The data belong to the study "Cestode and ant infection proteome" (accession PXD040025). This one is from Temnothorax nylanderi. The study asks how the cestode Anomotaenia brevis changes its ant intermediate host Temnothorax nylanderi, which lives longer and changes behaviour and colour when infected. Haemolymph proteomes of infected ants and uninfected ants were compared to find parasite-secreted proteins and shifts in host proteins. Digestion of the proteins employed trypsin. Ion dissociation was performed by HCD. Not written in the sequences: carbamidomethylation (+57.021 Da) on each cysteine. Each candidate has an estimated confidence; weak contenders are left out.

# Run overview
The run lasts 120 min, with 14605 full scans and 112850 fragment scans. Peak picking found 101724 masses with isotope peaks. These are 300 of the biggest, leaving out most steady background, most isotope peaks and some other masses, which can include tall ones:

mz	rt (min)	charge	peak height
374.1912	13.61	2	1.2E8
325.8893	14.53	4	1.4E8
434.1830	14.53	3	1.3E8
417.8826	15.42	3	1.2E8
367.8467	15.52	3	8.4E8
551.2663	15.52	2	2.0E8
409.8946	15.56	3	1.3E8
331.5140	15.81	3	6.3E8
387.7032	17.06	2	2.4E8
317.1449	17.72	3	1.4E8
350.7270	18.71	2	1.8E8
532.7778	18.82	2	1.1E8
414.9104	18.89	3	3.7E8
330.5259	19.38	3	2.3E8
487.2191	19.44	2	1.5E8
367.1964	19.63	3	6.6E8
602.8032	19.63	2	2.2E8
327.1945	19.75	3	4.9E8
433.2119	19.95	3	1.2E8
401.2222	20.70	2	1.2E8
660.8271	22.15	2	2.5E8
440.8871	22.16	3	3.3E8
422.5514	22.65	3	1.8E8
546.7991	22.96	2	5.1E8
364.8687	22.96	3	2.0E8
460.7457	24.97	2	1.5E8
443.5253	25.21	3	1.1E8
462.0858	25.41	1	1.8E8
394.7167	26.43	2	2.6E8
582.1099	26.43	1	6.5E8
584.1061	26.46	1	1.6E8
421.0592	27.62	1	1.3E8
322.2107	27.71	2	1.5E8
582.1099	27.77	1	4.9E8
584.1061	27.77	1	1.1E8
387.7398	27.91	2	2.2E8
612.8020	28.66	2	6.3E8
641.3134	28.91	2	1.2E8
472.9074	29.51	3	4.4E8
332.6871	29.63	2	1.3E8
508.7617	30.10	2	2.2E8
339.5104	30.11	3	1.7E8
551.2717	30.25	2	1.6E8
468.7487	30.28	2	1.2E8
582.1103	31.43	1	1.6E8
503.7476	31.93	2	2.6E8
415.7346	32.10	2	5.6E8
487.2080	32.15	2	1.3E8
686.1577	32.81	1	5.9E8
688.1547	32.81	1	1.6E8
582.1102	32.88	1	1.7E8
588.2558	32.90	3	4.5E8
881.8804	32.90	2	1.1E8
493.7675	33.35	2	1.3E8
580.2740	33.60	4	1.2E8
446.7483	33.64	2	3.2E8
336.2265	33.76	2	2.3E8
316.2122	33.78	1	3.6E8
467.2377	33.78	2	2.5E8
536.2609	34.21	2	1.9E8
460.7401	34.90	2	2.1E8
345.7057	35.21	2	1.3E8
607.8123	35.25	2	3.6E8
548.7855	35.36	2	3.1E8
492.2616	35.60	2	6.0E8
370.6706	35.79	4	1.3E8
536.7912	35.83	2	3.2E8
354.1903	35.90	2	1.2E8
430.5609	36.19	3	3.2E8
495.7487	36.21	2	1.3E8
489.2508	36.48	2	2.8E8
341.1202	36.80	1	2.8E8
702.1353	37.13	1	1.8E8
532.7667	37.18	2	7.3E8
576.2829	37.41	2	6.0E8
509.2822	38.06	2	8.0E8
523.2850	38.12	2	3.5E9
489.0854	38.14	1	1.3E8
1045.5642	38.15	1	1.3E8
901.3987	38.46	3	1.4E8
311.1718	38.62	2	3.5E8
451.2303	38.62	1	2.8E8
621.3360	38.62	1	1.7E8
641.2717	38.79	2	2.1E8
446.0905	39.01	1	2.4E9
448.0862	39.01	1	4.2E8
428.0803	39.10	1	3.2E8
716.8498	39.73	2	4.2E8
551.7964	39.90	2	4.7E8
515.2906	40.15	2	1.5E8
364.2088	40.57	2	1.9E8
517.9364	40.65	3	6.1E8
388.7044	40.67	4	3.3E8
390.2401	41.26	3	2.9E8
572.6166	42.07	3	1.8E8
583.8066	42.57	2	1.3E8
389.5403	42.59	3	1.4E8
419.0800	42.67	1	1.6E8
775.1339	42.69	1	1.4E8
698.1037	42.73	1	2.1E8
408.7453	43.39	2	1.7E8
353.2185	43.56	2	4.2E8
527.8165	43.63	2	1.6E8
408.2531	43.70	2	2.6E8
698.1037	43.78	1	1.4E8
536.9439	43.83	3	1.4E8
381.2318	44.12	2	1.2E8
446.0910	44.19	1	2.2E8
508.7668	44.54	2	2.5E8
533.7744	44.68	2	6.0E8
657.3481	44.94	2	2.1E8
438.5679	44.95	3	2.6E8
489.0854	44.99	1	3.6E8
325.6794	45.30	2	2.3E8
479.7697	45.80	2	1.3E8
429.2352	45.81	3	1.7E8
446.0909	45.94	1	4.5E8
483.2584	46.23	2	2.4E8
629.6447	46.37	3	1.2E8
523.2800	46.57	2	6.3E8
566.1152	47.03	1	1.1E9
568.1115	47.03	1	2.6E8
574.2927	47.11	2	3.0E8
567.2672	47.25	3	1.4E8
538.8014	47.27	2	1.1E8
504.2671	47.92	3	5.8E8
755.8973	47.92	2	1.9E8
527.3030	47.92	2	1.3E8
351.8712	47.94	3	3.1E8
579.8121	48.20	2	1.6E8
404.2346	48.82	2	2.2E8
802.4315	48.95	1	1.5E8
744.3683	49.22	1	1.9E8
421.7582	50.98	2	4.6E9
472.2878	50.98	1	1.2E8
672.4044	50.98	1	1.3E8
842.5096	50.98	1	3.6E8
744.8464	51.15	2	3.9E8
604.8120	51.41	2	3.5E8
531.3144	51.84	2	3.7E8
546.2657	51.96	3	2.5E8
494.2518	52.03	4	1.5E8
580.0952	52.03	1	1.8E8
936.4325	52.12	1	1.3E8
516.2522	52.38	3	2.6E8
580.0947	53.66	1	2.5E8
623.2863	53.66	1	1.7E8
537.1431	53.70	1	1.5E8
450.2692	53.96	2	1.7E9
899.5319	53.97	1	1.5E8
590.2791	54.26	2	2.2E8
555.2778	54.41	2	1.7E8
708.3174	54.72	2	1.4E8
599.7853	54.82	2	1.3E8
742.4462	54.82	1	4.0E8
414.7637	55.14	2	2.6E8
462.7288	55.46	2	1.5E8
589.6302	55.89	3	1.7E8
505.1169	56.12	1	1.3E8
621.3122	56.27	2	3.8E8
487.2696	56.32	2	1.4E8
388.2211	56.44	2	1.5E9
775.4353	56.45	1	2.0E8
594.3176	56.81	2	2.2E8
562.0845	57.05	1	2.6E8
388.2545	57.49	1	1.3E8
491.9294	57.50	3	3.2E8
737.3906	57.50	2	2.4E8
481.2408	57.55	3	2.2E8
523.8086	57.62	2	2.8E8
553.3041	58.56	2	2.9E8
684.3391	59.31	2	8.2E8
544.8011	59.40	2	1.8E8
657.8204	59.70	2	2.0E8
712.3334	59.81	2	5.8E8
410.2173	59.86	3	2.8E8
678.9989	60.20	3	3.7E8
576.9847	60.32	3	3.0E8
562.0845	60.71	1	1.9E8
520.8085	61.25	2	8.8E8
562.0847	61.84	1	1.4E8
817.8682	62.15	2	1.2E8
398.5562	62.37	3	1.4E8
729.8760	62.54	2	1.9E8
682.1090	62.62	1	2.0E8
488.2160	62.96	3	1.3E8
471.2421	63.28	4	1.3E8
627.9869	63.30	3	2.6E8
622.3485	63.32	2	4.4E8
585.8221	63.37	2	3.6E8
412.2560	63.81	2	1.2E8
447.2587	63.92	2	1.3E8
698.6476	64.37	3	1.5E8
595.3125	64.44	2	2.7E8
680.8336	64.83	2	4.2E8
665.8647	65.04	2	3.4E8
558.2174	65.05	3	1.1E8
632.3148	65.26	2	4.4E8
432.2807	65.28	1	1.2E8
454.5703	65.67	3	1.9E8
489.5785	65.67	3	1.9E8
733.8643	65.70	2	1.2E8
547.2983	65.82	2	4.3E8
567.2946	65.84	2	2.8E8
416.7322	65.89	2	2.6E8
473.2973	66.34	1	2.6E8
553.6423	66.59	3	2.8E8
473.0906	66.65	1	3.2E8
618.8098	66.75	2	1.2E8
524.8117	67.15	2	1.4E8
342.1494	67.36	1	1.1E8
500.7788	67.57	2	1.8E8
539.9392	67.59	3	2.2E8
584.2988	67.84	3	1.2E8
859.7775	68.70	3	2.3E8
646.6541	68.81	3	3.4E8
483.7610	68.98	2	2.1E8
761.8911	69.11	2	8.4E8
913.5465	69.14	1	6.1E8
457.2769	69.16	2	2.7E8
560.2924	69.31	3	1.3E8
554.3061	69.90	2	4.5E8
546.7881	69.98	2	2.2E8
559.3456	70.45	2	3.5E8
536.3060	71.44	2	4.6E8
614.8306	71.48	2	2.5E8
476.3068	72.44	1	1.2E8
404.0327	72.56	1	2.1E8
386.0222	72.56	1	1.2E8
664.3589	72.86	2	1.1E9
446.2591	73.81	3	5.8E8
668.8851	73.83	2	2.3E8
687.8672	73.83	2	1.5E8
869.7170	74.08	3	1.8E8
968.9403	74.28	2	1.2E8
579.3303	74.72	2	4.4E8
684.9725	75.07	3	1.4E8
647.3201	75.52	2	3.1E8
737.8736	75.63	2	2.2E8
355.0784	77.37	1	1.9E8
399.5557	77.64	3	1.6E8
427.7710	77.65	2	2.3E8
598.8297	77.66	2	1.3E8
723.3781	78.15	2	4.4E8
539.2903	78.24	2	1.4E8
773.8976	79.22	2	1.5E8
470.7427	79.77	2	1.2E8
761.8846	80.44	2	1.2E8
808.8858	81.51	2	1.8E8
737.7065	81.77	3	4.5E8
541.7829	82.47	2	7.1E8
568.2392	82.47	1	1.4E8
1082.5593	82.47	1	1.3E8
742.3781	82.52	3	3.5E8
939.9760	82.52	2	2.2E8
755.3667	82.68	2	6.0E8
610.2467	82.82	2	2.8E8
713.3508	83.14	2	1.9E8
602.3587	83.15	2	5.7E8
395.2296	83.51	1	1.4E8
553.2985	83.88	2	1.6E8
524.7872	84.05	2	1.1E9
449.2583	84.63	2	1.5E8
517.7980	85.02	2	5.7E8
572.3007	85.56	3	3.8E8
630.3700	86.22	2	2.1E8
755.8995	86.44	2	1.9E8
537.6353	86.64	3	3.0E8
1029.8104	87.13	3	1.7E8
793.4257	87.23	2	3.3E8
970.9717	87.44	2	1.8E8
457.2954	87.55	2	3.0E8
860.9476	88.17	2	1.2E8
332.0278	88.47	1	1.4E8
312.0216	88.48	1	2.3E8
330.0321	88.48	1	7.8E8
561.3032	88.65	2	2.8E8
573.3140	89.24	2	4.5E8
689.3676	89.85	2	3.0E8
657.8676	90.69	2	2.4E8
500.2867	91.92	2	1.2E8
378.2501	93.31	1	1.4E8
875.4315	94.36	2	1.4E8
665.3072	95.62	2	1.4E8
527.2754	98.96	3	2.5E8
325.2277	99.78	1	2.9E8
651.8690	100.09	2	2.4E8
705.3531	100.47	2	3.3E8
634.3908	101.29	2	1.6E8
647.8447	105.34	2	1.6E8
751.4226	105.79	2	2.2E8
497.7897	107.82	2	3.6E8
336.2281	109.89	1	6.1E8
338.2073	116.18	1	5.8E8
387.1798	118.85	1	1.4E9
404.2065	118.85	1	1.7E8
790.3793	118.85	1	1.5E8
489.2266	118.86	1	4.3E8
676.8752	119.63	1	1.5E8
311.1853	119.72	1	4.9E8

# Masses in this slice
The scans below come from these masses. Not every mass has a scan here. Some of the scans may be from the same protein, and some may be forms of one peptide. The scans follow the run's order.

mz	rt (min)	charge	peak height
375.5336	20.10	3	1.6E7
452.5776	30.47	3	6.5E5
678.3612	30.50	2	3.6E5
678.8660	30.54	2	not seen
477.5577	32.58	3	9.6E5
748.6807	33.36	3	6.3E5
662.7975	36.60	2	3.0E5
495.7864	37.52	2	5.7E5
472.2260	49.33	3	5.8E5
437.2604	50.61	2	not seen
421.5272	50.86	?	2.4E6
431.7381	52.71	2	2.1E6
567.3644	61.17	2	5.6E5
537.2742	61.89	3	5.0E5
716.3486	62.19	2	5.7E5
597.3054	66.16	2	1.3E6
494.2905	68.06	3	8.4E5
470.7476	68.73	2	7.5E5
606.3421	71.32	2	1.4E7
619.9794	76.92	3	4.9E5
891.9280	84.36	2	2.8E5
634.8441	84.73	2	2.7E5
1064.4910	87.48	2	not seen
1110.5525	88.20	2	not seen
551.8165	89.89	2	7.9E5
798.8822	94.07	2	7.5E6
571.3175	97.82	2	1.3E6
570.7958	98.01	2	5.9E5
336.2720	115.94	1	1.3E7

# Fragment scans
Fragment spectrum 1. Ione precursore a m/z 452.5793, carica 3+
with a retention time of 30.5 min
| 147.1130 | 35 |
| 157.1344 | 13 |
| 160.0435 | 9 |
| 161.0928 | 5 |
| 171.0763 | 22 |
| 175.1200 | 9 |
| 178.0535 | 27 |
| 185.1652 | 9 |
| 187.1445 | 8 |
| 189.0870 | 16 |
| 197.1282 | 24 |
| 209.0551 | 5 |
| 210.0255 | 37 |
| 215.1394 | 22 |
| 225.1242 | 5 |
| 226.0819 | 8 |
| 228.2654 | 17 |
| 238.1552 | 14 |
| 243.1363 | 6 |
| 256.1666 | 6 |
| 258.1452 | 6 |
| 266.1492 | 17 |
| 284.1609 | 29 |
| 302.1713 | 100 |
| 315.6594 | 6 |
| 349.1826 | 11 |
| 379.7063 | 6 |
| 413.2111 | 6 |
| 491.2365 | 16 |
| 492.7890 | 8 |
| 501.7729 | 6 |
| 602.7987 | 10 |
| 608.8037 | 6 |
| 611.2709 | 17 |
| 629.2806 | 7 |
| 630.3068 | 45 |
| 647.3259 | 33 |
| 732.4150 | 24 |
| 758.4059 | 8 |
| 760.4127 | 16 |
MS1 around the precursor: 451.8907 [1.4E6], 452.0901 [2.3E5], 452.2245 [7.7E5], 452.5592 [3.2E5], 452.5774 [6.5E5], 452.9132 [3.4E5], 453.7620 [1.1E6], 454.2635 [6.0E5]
Peaks accounted for:
* 147.1130 = y1+
* 630.3068 = y5+
* 315.6594 = y5++
* 758.4059 = y6+
* 379.7063 = y6++
* 492.7890 = y8++
* 258.1452 = y2-H2O+
* 226.0819 = b2-NH3+
Plausible peptides:
#1 NQELLKPQEEK: very likely
From: 26S proteasome regulatory subunit 4 (LOC112452152, A0A6J1PFG9, Temnothorax curvispinosus)

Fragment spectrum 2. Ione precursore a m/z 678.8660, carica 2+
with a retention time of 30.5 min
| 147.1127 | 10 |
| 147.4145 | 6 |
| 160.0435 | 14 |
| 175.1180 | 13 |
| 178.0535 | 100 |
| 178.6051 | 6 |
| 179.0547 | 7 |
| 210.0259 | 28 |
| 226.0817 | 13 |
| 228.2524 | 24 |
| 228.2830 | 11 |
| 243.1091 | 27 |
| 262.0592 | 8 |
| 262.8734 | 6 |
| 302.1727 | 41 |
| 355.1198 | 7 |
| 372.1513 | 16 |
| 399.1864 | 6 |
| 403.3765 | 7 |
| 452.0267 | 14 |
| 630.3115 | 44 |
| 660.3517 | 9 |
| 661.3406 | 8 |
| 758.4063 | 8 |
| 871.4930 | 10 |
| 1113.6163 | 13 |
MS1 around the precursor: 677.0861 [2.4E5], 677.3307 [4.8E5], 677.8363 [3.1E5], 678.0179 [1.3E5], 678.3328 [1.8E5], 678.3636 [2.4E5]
Peaks accounted for:
* 147.1127 = y1+
* 630.3115 = y5+
* 758.4063 = y6+
* 871.4930 = y7+
* 1113.6163 = y9+
* 243.1091 = b2+
* 372.1513 = b3+
* 226.0817 = b2-NH3+
Plausible peptides:
#1 NQELLKPQEEK selected as M+1: near certain
From: 26S proteasome regulatory subunit 4 (LOC112452152, A0A6J1PFG9, Temnothorax curvispinosus)

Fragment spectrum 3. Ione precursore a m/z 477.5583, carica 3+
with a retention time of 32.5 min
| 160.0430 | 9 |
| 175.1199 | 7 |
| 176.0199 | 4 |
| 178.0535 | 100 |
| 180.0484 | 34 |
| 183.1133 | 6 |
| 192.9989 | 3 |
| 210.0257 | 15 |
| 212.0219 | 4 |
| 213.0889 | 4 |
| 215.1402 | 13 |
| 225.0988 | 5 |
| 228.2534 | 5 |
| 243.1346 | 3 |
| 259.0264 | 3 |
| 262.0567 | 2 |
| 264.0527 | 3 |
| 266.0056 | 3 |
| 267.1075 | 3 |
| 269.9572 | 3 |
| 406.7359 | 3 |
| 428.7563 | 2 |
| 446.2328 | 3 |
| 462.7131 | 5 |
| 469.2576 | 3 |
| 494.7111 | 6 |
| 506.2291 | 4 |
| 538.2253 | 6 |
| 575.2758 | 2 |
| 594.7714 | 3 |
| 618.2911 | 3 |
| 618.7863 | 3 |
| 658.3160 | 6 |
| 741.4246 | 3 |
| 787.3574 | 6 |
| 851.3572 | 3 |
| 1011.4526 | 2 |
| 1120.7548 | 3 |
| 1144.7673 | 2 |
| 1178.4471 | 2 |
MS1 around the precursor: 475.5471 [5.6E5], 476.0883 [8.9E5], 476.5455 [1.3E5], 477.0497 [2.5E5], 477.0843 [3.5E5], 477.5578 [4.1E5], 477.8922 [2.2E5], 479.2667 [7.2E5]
Peaks accounted for:
* 175.1199 = y1+
* 446.2328 = y4+
* 575.2758 = y5+
* 851.3572 = y7+
* 494.7111 = y8++
* 538.2253 = y9++
* 594.7714 = y10++
* 243.1346 = b2+
* 658.3160 = y6-CH4SO+
* 787.3574 = y7-CH4SO+
* 462.7131 = y8-CH4SO++
* 1011.4526 = y9-CH4SO+
* 506.2291 = y9-CH4SO++
* 215.1402 = a2+
Plausible peptides:
#1 LELSHEM(ox)EAAER: near certain
From: Moesin/ezrin/radixin homolog 1 (LOC112461695, A0A6J1QK63, Temnothorax curvispinosus)

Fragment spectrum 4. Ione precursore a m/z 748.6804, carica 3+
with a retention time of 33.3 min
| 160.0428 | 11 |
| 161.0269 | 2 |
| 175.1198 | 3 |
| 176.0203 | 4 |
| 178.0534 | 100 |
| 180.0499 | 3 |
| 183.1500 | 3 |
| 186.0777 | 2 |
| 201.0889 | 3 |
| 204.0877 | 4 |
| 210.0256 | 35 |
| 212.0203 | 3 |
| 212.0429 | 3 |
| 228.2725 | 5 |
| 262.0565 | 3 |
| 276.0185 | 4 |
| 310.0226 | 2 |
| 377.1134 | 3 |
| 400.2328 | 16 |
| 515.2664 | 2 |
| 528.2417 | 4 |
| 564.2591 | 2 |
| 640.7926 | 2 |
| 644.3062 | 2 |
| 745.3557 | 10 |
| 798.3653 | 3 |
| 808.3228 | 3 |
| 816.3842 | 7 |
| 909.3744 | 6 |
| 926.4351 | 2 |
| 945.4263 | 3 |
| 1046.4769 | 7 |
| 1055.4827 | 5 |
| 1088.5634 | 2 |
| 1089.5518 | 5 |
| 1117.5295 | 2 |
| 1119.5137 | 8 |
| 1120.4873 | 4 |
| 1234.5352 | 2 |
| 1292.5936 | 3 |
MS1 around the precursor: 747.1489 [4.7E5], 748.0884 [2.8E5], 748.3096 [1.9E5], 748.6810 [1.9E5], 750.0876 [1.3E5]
Peaks accounted for:
* 175.1198 = y1+
* 400.2328 = y3+
* 515.2664 = y4+
* 644.3062 = y5+
* 745.3557 = y6+
* 816.3842 = y7+
* 945.4263 = y8+
* 1046.4769 = y9+
* 1117.5295 = y10+
* 926.4351 = b8+
* 1055.4827 = b9+
* 528.2417 = b9++
* 798.3653 = y7-H2O+
* 640.7926 = b12-H2O++
Plausible peptides:
#1 EQQREPSAEAATEATEDPQR selected as M+1: near certain
From: Sequestosome-1-like isoform X1 (LOC112459722, A0A6J1QDC9, Temnothorax curvispinosus)

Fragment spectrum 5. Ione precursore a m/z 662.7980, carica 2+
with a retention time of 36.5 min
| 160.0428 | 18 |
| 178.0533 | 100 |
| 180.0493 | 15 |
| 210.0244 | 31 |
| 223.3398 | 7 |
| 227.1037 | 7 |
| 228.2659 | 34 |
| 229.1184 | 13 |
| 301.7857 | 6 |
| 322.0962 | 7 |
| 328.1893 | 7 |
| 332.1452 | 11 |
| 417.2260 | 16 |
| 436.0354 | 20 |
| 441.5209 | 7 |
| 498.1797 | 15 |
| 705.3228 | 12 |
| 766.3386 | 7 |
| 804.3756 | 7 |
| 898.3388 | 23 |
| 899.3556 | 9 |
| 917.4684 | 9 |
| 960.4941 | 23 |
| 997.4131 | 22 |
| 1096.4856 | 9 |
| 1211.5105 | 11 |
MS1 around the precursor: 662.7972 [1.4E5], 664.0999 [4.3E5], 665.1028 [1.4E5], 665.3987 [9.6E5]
Peaks accounted for: -
Plausible peptides: not identified

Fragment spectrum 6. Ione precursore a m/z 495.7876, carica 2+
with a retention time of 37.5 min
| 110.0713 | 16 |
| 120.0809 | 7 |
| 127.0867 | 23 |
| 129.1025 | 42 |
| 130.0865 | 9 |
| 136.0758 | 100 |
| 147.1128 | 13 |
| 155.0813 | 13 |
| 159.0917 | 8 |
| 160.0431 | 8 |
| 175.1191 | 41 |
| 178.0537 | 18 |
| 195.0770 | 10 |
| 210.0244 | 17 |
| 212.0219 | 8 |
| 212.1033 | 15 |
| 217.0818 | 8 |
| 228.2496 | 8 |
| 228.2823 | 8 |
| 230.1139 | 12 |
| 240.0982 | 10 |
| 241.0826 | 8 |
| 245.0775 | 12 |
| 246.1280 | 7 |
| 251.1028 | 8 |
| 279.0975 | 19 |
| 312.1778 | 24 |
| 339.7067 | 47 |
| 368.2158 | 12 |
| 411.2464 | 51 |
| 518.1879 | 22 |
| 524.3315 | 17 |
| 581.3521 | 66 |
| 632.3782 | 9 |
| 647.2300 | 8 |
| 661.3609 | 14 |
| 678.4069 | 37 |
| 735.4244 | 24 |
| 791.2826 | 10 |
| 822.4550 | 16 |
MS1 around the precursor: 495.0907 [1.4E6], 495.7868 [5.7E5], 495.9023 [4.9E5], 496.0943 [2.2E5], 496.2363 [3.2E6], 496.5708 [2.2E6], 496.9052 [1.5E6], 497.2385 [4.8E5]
Peaks accounted for:
* 147.1128 = y1+
* 632.3782 = y5+
* 129.1025 = y1-H2O+
* 130.0865 = y1-NH3+
* 120.0809 = imm. F
Plausible peptides:
#1 KETPLQFK: very likely
From: Moesin/ezrin/radixin homolog 1 (LOC112461695, A0A6J1QK63, Temnothorax curvispinosus)

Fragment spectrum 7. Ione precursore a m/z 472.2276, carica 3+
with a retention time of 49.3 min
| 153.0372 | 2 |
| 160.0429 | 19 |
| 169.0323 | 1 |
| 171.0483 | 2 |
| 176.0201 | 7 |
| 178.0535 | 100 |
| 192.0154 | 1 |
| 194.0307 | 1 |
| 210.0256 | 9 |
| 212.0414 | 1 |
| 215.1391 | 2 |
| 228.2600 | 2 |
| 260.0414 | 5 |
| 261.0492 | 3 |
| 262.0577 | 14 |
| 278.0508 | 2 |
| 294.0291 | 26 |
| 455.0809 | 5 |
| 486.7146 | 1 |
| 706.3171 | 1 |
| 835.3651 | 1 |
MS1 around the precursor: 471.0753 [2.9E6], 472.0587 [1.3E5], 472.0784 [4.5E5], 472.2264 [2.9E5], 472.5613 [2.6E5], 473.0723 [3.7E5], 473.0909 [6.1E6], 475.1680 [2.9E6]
Peaks accounted for:
* 706.3171 = y6+
* 835.3651 = y7+
* 486.7146 = y8++
* 215.1391 = a2+
Plausible peptides:
#1 LELSHEMEAAER: very likely
From: Moesin/ezrin/radixin homolog 1 (LOC112461695, A0A6J1QK63, Temnothorax curvispinosus)

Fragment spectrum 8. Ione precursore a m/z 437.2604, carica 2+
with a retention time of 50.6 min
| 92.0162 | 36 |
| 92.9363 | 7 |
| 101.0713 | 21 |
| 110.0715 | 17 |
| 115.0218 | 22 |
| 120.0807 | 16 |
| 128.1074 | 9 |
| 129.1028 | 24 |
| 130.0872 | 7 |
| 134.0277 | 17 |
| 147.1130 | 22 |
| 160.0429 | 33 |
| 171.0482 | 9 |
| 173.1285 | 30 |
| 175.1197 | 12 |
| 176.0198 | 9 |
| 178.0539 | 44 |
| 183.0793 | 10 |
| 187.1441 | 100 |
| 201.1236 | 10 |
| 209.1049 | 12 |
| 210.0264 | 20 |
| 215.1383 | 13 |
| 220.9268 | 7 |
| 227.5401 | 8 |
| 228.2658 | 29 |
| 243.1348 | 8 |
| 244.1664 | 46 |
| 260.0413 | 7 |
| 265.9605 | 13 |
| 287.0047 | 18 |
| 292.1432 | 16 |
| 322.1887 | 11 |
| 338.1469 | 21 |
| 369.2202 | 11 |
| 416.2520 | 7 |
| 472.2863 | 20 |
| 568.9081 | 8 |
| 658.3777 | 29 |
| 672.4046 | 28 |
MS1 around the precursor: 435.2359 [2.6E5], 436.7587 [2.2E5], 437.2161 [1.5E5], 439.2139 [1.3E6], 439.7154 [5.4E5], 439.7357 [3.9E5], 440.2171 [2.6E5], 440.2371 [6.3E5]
Peaks accounted for:
* 147.1130 = y1+
* 244.1664 = y2+
* 416.2520 = y4+
* 658.3777 = y6+
* 215.1383 = b2+
* 129.1028 = y1-H2O+
* 130.0872 = y1-NH3+
* 187.1441 = a2+
Plausible peptides:
#1 TIELTAPK selected as M+1: very likely
From: Uncharacterized protein LOC112451789 (LOC112451789, A0A6J1PD20, Temnothorax curvispinosus)

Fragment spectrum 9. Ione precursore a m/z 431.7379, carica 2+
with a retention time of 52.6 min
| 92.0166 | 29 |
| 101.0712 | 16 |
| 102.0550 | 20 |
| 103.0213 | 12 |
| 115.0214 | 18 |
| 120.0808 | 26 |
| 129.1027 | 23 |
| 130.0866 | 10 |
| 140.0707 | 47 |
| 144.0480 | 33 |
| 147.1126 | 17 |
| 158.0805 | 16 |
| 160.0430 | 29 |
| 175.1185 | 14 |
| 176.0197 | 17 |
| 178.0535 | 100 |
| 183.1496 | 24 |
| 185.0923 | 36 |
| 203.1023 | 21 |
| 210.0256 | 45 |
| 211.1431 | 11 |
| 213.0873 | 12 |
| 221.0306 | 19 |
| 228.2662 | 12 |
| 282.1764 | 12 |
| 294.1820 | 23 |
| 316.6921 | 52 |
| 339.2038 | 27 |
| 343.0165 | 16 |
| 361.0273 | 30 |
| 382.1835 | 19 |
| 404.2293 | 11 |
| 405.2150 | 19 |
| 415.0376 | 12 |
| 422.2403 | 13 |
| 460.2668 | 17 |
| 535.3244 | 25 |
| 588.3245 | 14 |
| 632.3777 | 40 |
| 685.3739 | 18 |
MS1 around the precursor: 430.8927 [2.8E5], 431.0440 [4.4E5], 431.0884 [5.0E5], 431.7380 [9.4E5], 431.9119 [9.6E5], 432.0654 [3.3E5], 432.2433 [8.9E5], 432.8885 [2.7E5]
Peaks accounted for:
* 147.1126 = y1+
* 294.1820 = y2+
* 422.2403 = y3+
* 535.3244 = y4+
* 632.3777 = y5+
* 316.6921 = y5++
* 129.1027 = y1-H2O+
* 130.0866 = y1-NH3+
* 404.2293 = y3-H2O+
* 405.2150 = y3-NH3+
* 213.0873 = b2-H2O+
* 102.0550 = a1+
* 203.1023 = a2+
* 339.2038 = int PLQ
* 101.0712 = imm. Q
* 120.0808 = imm. F
Plausible peptides:
#1 ETPLQFK: near certain
From: Moesin/ezrin/radixin homolog 1 (LOC112461695, A0A6J1QK63, Temnothorax curvispinosus)

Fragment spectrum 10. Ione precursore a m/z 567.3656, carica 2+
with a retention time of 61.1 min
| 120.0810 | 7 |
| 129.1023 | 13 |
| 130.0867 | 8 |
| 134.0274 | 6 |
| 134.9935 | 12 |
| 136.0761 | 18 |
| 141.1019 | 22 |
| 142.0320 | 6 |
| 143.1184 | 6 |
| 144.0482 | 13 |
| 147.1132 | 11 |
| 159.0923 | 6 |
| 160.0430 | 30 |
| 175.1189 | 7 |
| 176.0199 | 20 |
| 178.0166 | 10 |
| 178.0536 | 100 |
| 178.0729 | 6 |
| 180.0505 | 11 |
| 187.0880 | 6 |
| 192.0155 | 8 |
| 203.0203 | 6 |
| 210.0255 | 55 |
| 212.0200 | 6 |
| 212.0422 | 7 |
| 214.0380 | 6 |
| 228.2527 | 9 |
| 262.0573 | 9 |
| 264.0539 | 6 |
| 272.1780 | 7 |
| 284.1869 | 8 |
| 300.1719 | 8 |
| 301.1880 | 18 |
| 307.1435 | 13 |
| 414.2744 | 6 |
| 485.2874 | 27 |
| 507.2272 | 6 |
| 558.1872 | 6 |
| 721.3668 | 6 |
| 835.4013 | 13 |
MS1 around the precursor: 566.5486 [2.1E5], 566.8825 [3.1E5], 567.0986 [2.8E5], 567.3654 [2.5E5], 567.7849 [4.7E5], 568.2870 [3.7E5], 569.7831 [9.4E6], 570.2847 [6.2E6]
Peaks accounted for: -
Plausible peptides: none found

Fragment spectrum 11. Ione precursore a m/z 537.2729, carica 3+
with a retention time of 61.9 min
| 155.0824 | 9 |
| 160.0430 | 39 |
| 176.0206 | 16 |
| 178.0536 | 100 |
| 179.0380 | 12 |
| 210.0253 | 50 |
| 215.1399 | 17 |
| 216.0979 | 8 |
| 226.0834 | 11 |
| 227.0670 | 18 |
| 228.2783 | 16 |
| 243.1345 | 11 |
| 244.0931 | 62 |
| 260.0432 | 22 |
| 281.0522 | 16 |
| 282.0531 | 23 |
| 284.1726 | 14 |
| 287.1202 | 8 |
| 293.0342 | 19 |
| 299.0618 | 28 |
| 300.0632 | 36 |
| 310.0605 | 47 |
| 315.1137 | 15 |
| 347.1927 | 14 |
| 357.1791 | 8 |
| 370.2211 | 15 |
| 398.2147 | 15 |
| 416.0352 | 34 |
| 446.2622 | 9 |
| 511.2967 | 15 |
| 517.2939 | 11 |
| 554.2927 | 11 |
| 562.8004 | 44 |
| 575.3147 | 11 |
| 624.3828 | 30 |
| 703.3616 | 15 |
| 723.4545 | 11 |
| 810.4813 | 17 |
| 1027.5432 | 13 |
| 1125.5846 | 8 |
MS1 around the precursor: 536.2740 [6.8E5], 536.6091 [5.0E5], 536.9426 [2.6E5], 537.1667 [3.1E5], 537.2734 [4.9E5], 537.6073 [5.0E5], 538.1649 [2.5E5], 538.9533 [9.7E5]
Peaks accounted for:
* 284.1726 = y2+
* 398.2147 = y3+
* 511.2967 = y4+
* 624.3828 = y5+
* 723.4545 = y6+
* 810.4813 = y7+
* 1027.5432 = y9+
* 562.8004 = y10++
* 244.0931 = b2+
* 357.1791 = b3+
* 554.2927 = y10-NH3++
* 226.0834 = b2-H2O+
* 227.0670 = b2-NH3+
* 216.0979 = a2+
* 315.1137 = int PGC
Plausible peptides:
#1 DQLEPGCSVLLNHK: near certain
From: 26S proteasome regulatory subunit 4 (LOC112452152, A0A6J1PFG9, Temnothorax curvispinosus)

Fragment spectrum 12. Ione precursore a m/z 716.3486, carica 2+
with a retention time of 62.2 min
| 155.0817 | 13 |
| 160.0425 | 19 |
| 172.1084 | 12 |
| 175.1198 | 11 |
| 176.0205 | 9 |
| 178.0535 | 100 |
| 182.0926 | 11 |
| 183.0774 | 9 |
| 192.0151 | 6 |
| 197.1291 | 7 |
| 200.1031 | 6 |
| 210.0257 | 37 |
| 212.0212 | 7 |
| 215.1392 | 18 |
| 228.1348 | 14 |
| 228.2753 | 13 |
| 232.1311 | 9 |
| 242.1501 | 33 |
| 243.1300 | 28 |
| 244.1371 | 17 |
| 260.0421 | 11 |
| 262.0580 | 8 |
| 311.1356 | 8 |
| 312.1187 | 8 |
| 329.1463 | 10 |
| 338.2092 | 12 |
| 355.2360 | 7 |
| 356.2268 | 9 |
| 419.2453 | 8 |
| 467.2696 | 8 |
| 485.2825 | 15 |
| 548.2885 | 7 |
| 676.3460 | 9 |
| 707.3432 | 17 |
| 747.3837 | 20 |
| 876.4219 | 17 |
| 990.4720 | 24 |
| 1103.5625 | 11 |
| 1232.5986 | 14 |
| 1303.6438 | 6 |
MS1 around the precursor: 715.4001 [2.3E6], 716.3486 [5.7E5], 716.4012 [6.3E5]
Peaks accounted for:
* 175.1198 = y1+
* 419.2453 = y3+
* 548.2885 = y4+
* 676.3460 = y5+
* 747.3837 = y6+
* 876.4219 = y7+
* 990.4720 = y8+
* 1103.5625 = y9+
* 1232.5986 = y10+
* 1303.6438 = y11+
* 200.1031 = b2+
* 329.1463 = b3+
* 182.0926 = b2-H2O+
* 183.0774 = b2-NH3+
* 311.1356 = b3-H2O+
* 312.1187 = b3-NH3+
* 172.1084 = a2+
* 707.3432 = parent-H2O++
Plausible peptides:
#1 QAELNEAQEMIR: near certain
From: Moesin/ezrin/radixin homolog 1 (LOC112461695, A0A6J1QK63, Temnothorax curvispinosus)

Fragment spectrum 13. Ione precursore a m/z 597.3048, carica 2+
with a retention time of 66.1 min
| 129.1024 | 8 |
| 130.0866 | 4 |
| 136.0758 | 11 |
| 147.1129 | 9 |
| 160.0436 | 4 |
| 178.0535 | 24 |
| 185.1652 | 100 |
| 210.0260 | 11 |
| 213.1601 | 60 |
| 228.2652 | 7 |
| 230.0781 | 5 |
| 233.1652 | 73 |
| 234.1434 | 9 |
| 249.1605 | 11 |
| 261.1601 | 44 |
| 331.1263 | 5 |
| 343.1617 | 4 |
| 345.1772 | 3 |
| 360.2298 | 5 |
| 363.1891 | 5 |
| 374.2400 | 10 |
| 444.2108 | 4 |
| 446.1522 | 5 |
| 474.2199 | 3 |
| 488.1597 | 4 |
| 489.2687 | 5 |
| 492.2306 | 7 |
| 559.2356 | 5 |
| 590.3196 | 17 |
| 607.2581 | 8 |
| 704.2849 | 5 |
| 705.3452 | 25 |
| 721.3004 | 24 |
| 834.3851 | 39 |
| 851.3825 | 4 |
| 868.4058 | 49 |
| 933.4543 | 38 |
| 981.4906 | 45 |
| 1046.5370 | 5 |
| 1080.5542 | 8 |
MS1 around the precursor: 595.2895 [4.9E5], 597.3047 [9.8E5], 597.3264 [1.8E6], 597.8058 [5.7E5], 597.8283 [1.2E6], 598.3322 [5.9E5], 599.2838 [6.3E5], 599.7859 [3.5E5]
Peaks accounted for:
* 147.1129 = y1+
* 234.1434 = y2+
* 363.1891 = y3+
* 492.2306 = y4+
* 607.2581 = y5+
* 721.3004 = y6+
* 834.3851 = y7+
* 933.4543 = y8+
* 1046.5370 = y9+
* 261.1601 = b2+
* 360.2298 = b3+
* 129.1024 = y1-H2O+
* 130.0866 = y1-NH3+
* 345.1772 = y3-H2O+
* 474.2199 = y4-H2O+
* 233.1652 = a2+
* 343.1617 = int LND
* 488.1597 = int NDEE
Plausible peptides:
#1 FLVLNDEESK: near certain
From: Acetylcholine receptor subunit alpha-like 1 (LOC112459105, A0A6J1Q9B4, Temnothorax curvispinosus)
Probable co-eluting peptide: IVIYDTDNLK/2 at m/z 597.33, with b2+ 213.1601, y3+ 374.2400, y4+ 489.2687, y5+ 590.3196, y6+ 705.3452, y7+ 868.4058, y8+ 981.4906, y9+ 1080.5542

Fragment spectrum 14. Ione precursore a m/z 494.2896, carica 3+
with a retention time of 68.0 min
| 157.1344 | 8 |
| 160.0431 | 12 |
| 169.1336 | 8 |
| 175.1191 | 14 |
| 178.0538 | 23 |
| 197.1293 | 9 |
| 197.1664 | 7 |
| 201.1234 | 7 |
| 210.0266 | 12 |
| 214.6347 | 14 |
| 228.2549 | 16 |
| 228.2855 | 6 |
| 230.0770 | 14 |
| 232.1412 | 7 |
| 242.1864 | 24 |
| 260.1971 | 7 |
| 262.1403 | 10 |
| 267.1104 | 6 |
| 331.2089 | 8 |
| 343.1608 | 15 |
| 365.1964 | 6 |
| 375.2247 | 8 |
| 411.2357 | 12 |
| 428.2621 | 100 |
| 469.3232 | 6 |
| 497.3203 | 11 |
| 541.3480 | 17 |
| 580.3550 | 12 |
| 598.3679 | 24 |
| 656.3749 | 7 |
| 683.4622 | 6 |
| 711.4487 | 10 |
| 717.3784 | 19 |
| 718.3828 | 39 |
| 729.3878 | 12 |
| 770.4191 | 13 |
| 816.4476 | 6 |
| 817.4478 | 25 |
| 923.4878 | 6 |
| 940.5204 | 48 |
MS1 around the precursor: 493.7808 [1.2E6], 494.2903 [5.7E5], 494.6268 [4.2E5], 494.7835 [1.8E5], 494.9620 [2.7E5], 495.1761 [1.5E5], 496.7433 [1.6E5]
Peaks accounted for:
* 175.1191 = y1+
* 232.1412 = y2+
* 331.2089 = y3+
* 428.2621 = y4+
* 214.6347 = y4++
* 541.3480 = y5+
* 656.3749 = y6+
* 770.4191 = y7+
* 497.3203 = b4+
* 598.3679 = b5+
* 711.4487 = b6+
* 940.5204 = b8+
* 411.2357 = y4-NH3+
* 580.3550 = b5-H2O+
* 923.4878 = b8-NH3+
* 469.3232 = a4+
* 683.4622 = a6+
* 169.1336 = int PV-CO
* 197.1293 = int PV
* 201.1234 = int VT
* 230.0770 = int ND
* 343.1608 = int IND
Plausible peptides:
#1 LRQVTINDLPVGR: very likely
From: thioredoxin-dependent peroxiredoxin (LOC112457415, A0A6J1Q3H6, Temnothorax curvispinosus)

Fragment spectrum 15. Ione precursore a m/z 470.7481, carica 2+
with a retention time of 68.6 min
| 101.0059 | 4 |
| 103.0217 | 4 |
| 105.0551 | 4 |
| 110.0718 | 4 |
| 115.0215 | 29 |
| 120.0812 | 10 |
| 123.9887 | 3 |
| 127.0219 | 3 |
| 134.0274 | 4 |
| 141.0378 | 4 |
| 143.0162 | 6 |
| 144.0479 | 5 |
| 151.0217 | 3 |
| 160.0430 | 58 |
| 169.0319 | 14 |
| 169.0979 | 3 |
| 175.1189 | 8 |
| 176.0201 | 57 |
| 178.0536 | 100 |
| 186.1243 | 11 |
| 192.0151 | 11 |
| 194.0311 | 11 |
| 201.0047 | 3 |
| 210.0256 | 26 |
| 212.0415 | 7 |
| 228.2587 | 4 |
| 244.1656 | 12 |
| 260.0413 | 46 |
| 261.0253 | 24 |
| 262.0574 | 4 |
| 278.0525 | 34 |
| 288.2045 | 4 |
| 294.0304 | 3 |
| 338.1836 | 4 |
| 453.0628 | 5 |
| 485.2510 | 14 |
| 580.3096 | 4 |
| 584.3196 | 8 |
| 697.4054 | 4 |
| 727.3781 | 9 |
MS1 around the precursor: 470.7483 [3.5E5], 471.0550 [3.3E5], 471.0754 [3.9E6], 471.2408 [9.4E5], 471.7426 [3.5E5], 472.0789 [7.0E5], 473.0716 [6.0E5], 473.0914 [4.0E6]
Peaks accounted for:
* 175.1189 = y1+
* 288.2045 = y2+
* 580.3096 = y4+
* 727.3781 = y5+
* 186.1243 = a2+
* 120.0812 = imm. F
Plausible peptides:
#1 NVFYELR: likely
From: Krueppel homolog 2 (LOC112466013, A0A6J1R4T2, Temnothorax curvispinosus), if the peptide is right

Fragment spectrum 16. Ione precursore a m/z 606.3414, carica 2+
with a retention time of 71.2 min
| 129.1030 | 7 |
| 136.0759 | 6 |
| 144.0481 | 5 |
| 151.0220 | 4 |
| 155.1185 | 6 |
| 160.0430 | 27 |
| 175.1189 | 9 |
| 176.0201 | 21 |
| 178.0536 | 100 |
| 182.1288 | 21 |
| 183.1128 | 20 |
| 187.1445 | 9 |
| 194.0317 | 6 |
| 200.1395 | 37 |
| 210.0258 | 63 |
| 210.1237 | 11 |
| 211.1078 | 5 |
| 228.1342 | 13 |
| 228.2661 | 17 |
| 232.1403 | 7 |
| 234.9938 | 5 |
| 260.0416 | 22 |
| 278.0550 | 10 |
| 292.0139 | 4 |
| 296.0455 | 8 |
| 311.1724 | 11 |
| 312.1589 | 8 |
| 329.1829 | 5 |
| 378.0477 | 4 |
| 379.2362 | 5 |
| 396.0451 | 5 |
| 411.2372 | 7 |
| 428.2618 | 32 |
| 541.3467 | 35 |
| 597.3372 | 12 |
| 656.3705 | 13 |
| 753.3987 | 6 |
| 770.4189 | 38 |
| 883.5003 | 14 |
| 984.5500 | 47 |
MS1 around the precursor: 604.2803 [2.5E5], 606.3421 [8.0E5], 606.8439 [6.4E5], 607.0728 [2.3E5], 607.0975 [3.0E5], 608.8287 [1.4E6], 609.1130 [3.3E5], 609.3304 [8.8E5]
Compared with scan 14, this peptide measures about 269.18 Da lighter. Shared peaks include that scan's y1+, y2+, y4+, y5+, y6+ and y7+. Moved by the same mass: that scan's b4+ to 228.1342 (b2+ here), b5+ to 329.1829 (b3+ here).
Peaks accounted for:
* 175.1189 = y1+
* 232.1403 = y2+
* 428.2618 = y4+
* 541.3467 = y5+
* 656.3705 = y6+
* 770.4189 = y7+
* 883.5003 = y8+
* 984.5500 = y9+
* 228.1342 = b2+
* 329.1829 = b3+
* 411.2372 = y4-NH3+
* 210.1237 = b2-H2O+
* 211.1078 = b2-NH3+
* 311.1724 = b3-H2O+
* 312.1589 = b3-NH3+
* 200.1395 = a2+
* 597.3372 = parent-H2O++
Plausible peptides:
#1 QVTINDLPVGR: near certain
From: thioredoxin-dependent peroxiredoxin (LOC112457415, A0A6J1Q3H6, Temnothorax curvispinosus)

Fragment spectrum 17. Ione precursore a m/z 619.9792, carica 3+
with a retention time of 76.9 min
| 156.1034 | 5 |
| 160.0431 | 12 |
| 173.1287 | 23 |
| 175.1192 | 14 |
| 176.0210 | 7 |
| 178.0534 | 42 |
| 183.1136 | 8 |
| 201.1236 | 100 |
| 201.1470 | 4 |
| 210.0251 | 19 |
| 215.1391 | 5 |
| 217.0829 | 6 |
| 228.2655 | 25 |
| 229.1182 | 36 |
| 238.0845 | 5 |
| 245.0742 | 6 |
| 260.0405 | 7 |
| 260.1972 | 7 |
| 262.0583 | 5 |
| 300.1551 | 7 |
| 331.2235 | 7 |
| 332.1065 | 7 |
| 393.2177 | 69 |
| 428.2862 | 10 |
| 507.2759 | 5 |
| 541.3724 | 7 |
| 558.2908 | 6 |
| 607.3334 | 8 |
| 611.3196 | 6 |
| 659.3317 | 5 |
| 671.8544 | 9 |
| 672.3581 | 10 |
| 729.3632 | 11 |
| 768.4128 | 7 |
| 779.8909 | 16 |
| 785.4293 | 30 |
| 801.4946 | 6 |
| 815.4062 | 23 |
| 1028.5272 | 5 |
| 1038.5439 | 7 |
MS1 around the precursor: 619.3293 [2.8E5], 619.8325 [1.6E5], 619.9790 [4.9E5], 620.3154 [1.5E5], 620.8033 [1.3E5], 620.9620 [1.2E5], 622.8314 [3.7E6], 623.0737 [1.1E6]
Peaks accounted for:
* 175.1192 = y1+
* 331.2235 = y2+
* 785.4293 = y6+
* 393.2177 = y6++
* 507.2759 = y8++
* 607.3334 = y10++
* 671.8544 = y11++
* 729.3632 = y12++
* 779.8909 = y13++
* 815.4062 = y14++
* 229.1182 = b2+
* 300.1551 = b3+
* 768.4128 = y6-NH3+
* 201.1236 = a2+
* 217.0829 = int TD
* 611.3196 = int PVEER
* 672.3581 = y11++ M+1
Plausible peptides:
#1 DLATDESIIDPVEERR: near certain
From: Moesin/ezrin/radixin homolog 1 (LOC112461695, A0A6J1QK63, Temnothorax curvispinosus)

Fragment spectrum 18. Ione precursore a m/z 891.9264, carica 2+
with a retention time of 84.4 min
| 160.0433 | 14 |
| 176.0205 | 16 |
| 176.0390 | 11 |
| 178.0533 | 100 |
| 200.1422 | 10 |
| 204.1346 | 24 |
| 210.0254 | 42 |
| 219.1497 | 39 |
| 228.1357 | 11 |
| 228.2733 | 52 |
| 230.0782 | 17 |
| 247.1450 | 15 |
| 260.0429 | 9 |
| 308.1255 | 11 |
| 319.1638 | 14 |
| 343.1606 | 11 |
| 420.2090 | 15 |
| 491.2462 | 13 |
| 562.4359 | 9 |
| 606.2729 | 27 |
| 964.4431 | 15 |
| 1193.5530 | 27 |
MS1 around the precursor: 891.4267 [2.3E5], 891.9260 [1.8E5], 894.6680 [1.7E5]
Peaks accounted for:
* 204.1346 = y2+
* 319.1638 = y3+
* 420.2090 = y4+
* 491.2462 = y5+
* 606.2729 = y6+
* 964.4431 = y9+
* 1193.5530 = y11+
* 247.1450 = b2+
* 219.1497 = a2+
* 343.1606 = int DNI
Plausible peptides:
#1 FVDNITQNMIDATDGK selected as M+1: near certain
From: Uncharacterized protein LOC112451789 (LOC112451789, A0A6J1PD20, Temnothorax curvispinosus)

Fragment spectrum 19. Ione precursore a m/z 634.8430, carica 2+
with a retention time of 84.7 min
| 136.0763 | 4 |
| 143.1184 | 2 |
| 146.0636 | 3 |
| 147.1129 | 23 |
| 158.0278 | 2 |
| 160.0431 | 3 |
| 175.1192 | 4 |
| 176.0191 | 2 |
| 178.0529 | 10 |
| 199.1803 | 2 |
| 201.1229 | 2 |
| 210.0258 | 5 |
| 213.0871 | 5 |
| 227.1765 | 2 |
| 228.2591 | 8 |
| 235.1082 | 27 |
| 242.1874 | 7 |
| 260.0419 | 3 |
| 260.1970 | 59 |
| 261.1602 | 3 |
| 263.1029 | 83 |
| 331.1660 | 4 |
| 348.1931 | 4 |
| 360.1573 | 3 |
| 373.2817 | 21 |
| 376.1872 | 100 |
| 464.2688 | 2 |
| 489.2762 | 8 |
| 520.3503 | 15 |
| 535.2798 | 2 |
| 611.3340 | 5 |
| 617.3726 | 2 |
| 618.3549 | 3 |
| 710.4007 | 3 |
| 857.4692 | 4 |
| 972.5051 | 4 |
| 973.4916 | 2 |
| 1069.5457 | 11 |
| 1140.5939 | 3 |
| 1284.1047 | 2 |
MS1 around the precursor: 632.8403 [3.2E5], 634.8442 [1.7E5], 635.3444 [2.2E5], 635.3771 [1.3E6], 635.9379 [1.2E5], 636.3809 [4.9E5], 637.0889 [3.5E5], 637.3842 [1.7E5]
Peaks accounted for:
* 175.1192 = y1+
* 464.2688 = y4+
* 611.3340 = y5+
* 710.4007 = y6+
* 857.4692 = y7+
* 972.5051 = y8+
* 1069.5457 = y9+
* 535.2798 = y9++
* 1140.5939 = y10+
Plausible peptides:
#1 KAPDFVFFAAR: very likely
From: Moesin/ezrin/radixin homolog 1 (LOC112461695, A0A6J1QK63, Temnothorax curvispinosus)

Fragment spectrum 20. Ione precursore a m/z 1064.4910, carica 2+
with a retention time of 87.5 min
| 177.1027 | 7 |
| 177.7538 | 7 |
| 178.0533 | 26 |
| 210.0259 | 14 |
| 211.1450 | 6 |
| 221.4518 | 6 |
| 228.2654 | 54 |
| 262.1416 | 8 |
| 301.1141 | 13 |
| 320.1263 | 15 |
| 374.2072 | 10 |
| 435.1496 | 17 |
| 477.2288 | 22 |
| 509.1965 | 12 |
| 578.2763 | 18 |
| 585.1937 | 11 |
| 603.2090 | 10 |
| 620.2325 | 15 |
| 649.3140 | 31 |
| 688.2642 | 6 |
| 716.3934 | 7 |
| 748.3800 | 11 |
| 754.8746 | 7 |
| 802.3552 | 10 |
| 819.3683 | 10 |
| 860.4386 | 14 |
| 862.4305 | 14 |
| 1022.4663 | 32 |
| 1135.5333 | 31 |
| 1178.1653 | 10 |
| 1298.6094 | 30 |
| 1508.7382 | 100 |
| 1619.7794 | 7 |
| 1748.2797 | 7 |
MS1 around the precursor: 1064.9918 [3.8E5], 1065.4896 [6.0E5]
Peaks accounted for:
* 477.2288 = y4+
* 578.2763 = y5+
* 649.3140 = y6+
* 748.3800 = y7+
* 862.4305 = y8+
* 1022.4663 = y9+
* 1135.5333 = y10+
* 1298.6094 = y11+
* 1508.7382 = y13+
* 754.8746 = y13++
* 320.1263 = b3+
* 435.1496 = b4+
* 620.2325 = b6+
* 1619.7794 = y14-NH3+
* 603.2090 = b6-NH3+
* 211.1450 = int PL
* 301.1141 = int DGQ
* 374.2072 = int PLY
Plausible peptides:
#1 DGFDGQPLYLCNVATSNEK: near certain
From: a variant or close relative of Diamine acetyltransferase 2-like (LOC112453871, A0A6J1PMT6, Temnothorax curvispinosus)

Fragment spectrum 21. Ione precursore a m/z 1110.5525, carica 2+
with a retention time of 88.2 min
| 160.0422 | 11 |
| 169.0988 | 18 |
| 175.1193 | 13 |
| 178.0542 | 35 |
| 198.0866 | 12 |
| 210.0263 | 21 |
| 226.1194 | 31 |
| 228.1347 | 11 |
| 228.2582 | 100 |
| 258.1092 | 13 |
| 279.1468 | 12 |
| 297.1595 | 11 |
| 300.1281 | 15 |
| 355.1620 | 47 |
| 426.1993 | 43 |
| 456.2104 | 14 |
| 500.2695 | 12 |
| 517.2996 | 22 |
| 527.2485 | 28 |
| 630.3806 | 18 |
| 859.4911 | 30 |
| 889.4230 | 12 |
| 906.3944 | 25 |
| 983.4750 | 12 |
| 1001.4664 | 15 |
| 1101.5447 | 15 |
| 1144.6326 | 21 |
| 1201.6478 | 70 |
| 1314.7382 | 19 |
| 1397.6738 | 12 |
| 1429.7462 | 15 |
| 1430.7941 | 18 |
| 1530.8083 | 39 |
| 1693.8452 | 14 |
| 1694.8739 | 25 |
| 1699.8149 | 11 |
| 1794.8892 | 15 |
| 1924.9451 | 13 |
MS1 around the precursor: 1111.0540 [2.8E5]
Peaks accounted for:
* 517.2996 = y4+
* 630.3806 = y5+
* 859.4911 = y7+
* 1144.6326 = y10+
* 1201.6478 = y11+
* 1314.7382 = y12+
* 1429.7462 = y13+
* 1530.8083 = y14+
* 1693.8452 = y15+
* 1794.8892 = y16+
* 169.0988 = b2+
* 297.1595 = b3+
* 426.1993 = b4+
* 527.2485 = b5+
* 906.3944 = b8+
* 500.2695 = y4-NH3+
* 279.1468 = b3-H2O+
* 1001.4664 = b9-H2O+
* 1101.5447 = parent-H2O++
* 226.1194 = int PQ
* 228.1347 = int IGG
* 258.1092 = int QE
* 355.1620 = int PQE
* 456.2104 = int PQET
Plausible peptides:
#1 APQETYTDIGGLDTQIQEIK: near certain
From: 26S proteasome regulatory subunit 4 (LOC112452152, A0A6J1PFG9, Temnothorax curvispinosus)

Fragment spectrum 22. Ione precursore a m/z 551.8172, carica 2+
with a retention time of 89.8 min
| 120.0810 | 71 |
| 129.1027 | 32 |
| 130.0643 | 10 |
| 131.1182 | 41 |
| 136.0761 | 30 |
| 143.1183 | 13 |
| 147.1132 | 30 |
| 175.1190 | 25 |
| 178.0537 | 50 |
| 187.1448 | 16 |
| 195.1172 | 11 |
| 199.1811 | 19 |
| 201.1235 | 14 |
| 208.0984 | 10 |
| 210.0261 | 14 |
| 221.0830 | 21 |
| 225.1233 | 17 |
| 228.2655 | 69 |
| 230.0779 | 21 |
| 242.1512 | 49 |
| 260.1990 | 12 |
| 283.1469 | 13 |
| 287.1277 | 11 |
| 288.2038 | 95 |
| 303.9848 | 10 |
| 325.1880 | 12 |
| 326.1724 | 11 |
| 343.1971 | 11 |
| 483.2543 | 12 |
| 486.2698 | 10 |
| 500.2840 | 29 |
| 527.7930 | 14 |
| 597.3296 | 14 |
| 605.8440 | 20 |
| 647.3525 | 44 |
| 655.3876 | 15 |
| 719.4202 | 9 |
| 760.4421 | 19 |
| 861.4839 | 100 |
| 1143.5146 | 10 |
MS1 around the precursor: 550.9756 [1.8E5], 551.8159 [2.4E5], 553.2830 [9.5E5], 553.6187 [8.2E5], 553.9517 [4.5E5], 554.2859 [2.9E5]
Peaks accounted for:
* 175.1190 = y1+
* 288.2038 = y2+
* 500.2840 = y4+
* 647.3525 = y5+
* 760.4421 = y6+
* 861.4839 = y7+
* 242.1512 = b2+
* 343.1971 = b3+
* 483.2543 = y4-NH3+
* 486.2698 = y8-H2O++
* 225.1233 = b2-NH3+
* 325.1880 = b3-H2O+
* 326.1724 = b3-NH3+
* 120.0810 = imm. F
Plausible peptides:
#1 LQTIFPDLR: very likely
From: Sequestosome-1-like isoform X1 (LOC112459722, A0A6J1QDC9, Temnothorax curvispinosus)

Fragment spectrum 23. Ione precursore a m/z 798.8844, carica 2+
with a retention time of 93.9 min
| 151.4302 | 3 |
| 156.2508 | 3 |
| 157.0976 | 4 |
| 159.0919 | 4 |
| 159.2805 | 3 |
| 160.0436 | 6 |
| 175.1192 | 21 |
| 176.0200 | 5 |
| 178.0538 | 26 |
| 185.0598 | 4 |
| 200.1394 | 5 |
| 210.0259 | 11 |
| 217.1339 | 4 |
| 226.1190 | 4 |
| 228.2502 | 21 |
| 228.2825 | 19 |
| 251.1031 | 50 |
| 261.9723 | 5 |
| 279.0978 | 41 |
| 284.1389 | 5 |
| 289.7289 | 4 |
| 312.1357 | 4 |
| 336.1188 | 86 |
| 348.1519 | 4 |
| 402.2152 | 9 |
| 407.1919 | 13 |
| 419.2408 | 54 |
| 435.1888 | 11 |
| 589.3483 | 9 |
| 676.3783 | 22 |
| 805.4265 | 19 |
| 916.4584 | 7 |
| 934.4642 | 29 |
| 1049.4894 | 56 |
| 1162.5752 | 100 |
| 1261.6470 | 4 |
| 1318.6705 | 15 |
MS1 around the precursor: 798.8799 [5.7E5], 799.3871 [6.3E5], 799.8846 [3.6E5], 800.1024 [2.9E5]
Peaks accounted for:
* 175.1192 = y1+
* 419.2408 = y3+
* 589.3483 = y5+
* 676.3783 = y6+
* 805.4265 = y7+
* 934.4642 = y8+
* 1049.4894 = y9+
* 1162.5752 = y10+
* 1261.6470 = y11+
* 1318.6705 = y12+
* 279.0978 = b2+
* 336.1188 = b3+
* 435.1888 = b4+
* 402.2152 = y3-NH3+
* 916.4584 = y8-H2O+
* 251.1031 = a2+
* 407.1919 = a4+
* 157.0976 = int GV
Plausible peptides:
#1 DYGVLDEESGIPFR: near certain
From: thioredoxin-dependent peroxiredoxin (LOC112457415, A0A6J1Q3H6, Temnothorax curvispinosus)

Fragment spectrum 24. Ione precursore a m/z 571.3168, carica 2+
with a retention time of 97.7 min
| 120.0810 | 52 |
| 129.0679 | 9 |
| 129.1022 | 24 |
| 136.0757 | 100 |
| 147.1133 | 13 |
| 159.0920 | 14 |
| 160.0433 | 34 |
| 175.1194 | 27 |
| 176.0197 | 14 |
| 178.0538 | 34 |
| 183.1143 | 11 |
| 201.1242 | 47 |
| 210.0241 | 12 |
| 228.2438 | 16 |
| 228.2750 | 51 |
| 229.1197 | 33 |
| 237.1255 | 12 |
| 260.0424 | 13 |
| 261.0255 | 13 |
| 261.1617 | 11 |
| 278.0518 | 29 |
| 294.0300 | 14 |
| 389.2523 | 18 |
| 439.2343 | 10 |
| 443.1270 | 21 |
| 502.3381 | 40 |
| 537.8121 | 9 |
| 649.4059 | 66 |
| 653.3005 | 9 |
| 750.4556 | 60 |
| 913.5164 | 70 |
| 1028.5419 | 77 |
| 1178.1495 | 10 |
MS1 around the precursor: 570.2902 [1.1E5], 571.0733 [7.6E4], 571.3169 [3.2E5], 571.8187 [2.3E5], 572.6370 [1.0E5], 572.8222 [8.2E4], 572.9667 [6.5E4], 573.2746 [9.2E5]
Peaks accounted for:
* 175.1194 = y1+
* 389.2523 = y3+
* 502.3381 = y4+
* 649.4059 = y5+
* 750.4556 = y6+
* 913.5164 = y7+
* 1028.5419 = y8+
* 229.1197 = b2+
* 201.1242 = a2+
* 261.1617 = int FL
* 120.0810 = imm. F
* 136.0757 = imm. Y
Plausible peptides:
#1 IDYTFLLTR: near certain
From: Acetylcholine receptor subunit alpha-like 1 (LOC112459105, A0A6J1Q9B4, Temnothorax curvispinosus)

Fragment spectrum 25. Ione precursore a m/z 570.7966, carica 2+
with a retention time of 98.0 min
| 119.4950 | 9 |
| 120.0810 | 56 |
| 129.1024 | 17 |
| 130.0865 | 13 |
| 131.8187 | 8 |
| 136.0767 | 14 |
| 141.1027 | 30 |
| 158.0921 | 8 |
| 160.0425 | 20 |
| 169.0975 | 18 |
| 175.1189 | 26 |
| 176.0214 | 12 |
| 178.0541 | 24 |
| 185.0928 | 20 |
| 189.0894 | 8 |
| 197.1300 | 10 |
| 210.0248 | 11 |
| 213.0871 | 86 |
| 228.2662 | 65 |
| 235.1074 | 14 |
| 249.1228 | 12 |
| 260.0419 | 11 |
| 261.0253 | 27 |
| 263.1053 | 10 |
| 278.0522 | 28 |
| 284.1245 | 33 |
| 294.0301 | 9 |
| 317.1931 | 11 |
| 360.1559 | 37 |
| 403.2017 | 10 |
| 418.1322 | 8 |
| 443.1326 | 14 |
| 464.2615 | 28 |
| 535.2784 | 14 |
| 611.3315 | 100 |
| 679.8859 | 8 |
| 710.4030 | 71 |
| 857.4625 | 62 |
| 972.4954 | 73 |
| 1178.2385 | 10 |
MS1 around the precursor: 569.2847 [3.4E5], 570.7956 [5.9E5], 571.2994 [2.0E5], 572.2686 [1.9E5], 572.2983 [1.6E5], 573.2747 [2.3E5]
Relative to scan 19, the neutral mass is about 128.09 Da lighter. Shared peaks include scan 19's y1+, y4+, y5+, y6+, y7+, y8+ and y9++.
Peaks accounted for:
* 175.1189 = y1+
* 317.1931 = y3+
* 464.2615 = y4+
* 611.3315 = y5+
* 710.4030 = y6+
* 857.4625 = y7+
* 972.4954 = y8+
* 535.2784 = y9++
* 169.0975 = b2+
* 284.1245 = b3+
* 158.0921 = y1-NH3+
* 141.1027 = a2+
* 185.0928 = int PD-CO
* 213.0871 = int PD
* 235.1074 = int DF-CO
* 263.1053 = int DF
* 360.1559 = int PDF
* 120.0810 = imm. F
Plausible peptides:
#1 APDFVFFAAR: near certain
From: Moesin/ezrin/radixin homolog 1 (LOC112461695, A0A6J1QK63, Temnothorax curvispinosus)

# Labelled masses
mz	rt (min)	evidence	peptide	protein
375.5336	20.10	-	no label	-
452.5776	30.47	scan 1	NQELLKPQEEK	26S proteasome regulatory subunit 4 (A0A6J1PFG9)
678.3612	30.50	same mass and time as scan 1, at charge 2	NQELLKPQEEK	26S proteasome regulatory subunit 4 (A0A6J1PFG9)
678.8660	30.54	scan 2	NQELLKPQEEK selected as M+1	26S proteasome regulatory subunit 4 (A0A6J1PFG9)
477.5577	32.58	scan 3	LELSHEM(ox)EAAER	Moesin/ezrin/radixin homolog 1 (A0A6J1QK63)
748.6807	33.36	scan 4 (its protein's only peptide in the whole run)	EQQREPSAEAATEATEDPQR selected as M+1	Sequestosome-1-like isoform X1 (A0A6J1QDC9) (rests on one peptide)
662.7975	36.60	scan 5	no label	-
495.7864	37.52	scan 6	KETPLQFK	Moesin/ezrin/radixin homolog 1 (A0A6J1QK63)
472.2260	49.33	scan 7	LELSHEMEAAER	Moesin/ezrin/radixin homolog 1 (A0A6J1QK63)
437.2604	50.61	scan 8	TIELTAPK selected as M+1	Uncharacterized protein LOC112451789 (A0A6J1PD20)
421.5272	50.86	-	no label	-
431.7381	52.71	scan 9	ETPLQFK	Moesin/ezrin/radixin homolog 1 (A0A6J1QK63)
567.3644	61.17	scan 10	no label	-
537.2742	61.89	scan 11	DQLEPGCSVLLNHK	26S proteasome regulatory subunit 4 (A0A6J1PFG9)
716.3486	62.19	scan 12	QAELNEAQEMIR	Moesin/ezrin/radixin homolog 1 (A0A6J1QK63)
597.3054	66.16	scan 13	FLVLNDEESK	Acetylcholine receptor subunit alpha-like 1 (A0A6J1Q9B4)
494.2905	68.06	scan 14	LRQVTINDLPVGR	thioredoxin-dependent peroxiredoxin (A0A6J1Q3H6)
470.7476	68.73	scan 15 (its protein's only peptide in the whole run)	NVFYELR (uncertain)	Krueppel homolog 2 (A0A6J1R4T2), if the peptide is right (rests on one peptide)
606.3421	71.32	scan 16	QVTINDLPVGR	thioredoxin-dependent peroxiredoxin (A0A6J1Q3H6)
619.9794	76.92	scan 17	DLATDESIIDPVEERR	Moesin/ezrin/radixin homolog 1 (A0A6J1QK63)
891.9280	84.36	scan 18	FVDNITQNMIDATDGK selected as M+1	Uncharacterized protein LOC112451789 (A0A6J1PD20)
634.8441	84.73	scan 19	KAPDFVFFAAR	Moesin/ezrin/radixin homolog 1 (A0A6J1QK63)
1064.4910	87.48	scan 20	DGFDGQPLYLCNVATSNEK	a variant or close relative of Diamine acetyltransferase 2-like (A0A6J1PMT6)
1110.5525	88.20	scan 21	APQETYTDIGGLDTQIQEIK	26S proteasome regulatory subunit 4 (A0A6J1PFG9)
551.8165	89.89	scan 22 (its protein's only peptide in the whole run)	LQTIFPDLR	Sequestosome-1-like isoform X1 (A0A6J1QDC9) (rests on one peptide)
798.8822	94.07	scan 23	DYGVLDEESGIPFR	thioredoxin-dependent peroxiredoxin (A0A6J1Q3H6)
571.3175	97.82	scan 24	IDYTFLLTR	Acetylcholine receptor subunit alpha-like 1 (A0A6J1Q9B4)
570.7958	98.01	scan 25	APDFVFFAAR	Moesin/ezrin/radixin homolog 1 (A0A6J1QK63)
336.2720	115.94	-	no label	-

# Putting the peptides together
- Scans 1, 2, 11 and 21: 3 peptides of 26S proteasome regulatory subunit 4 (LOC112452152, A0A6J1PFG9, Temnothorax curvispinosus). These scans cover residues 81-91, 142-155 and 179-198 of its 440 residues.
- Scans 3, 6, 7, 9, 12, 17, 19 and 25: 7 peptides of Moesin/ezrin/radixin homolog 1 (LOC112461695, A0A6J1QK63, Temnothorax curvispinosus). These scans cover residues 75-82, 266-276, 358-369, 399-410 and 492-507 of its 575 residues.
- Scans 4 and 22: 2 peptides of Sequestosome-1-like isoform X1 (LOC112459722, A0A6J1QDC9, Temnothorax curvispinosus). These scans cover residues 46-54 and 246-265 of its 530 residues.
- Scans 8 and 18: 2 peptides of Uncharacterized protein LOC112451789 (LOC112451789, A0A6J1PD20, Temnothorax curvispinosus). These scans cover residues 22-29 and 232-247 of its 408 residues.
- Scans 13 and 24: 2 peptides of Acetylcholine receptor subunit alpha-like 1 (LOC112459105, A0A6J1Q9B4, Temnothorax curvispinosus). These scans cover residues 240-248 and 363-372 of its 430 residues.
- Scans 14, 16 and 23: 3 peptides of thioredoxin-dependent peroxiredoxin (LOC112457415, A0A6J1Q3H6, Temnothorax curvispinosus). These scans cover residues 112-125 and 136-148 of its 195 residues.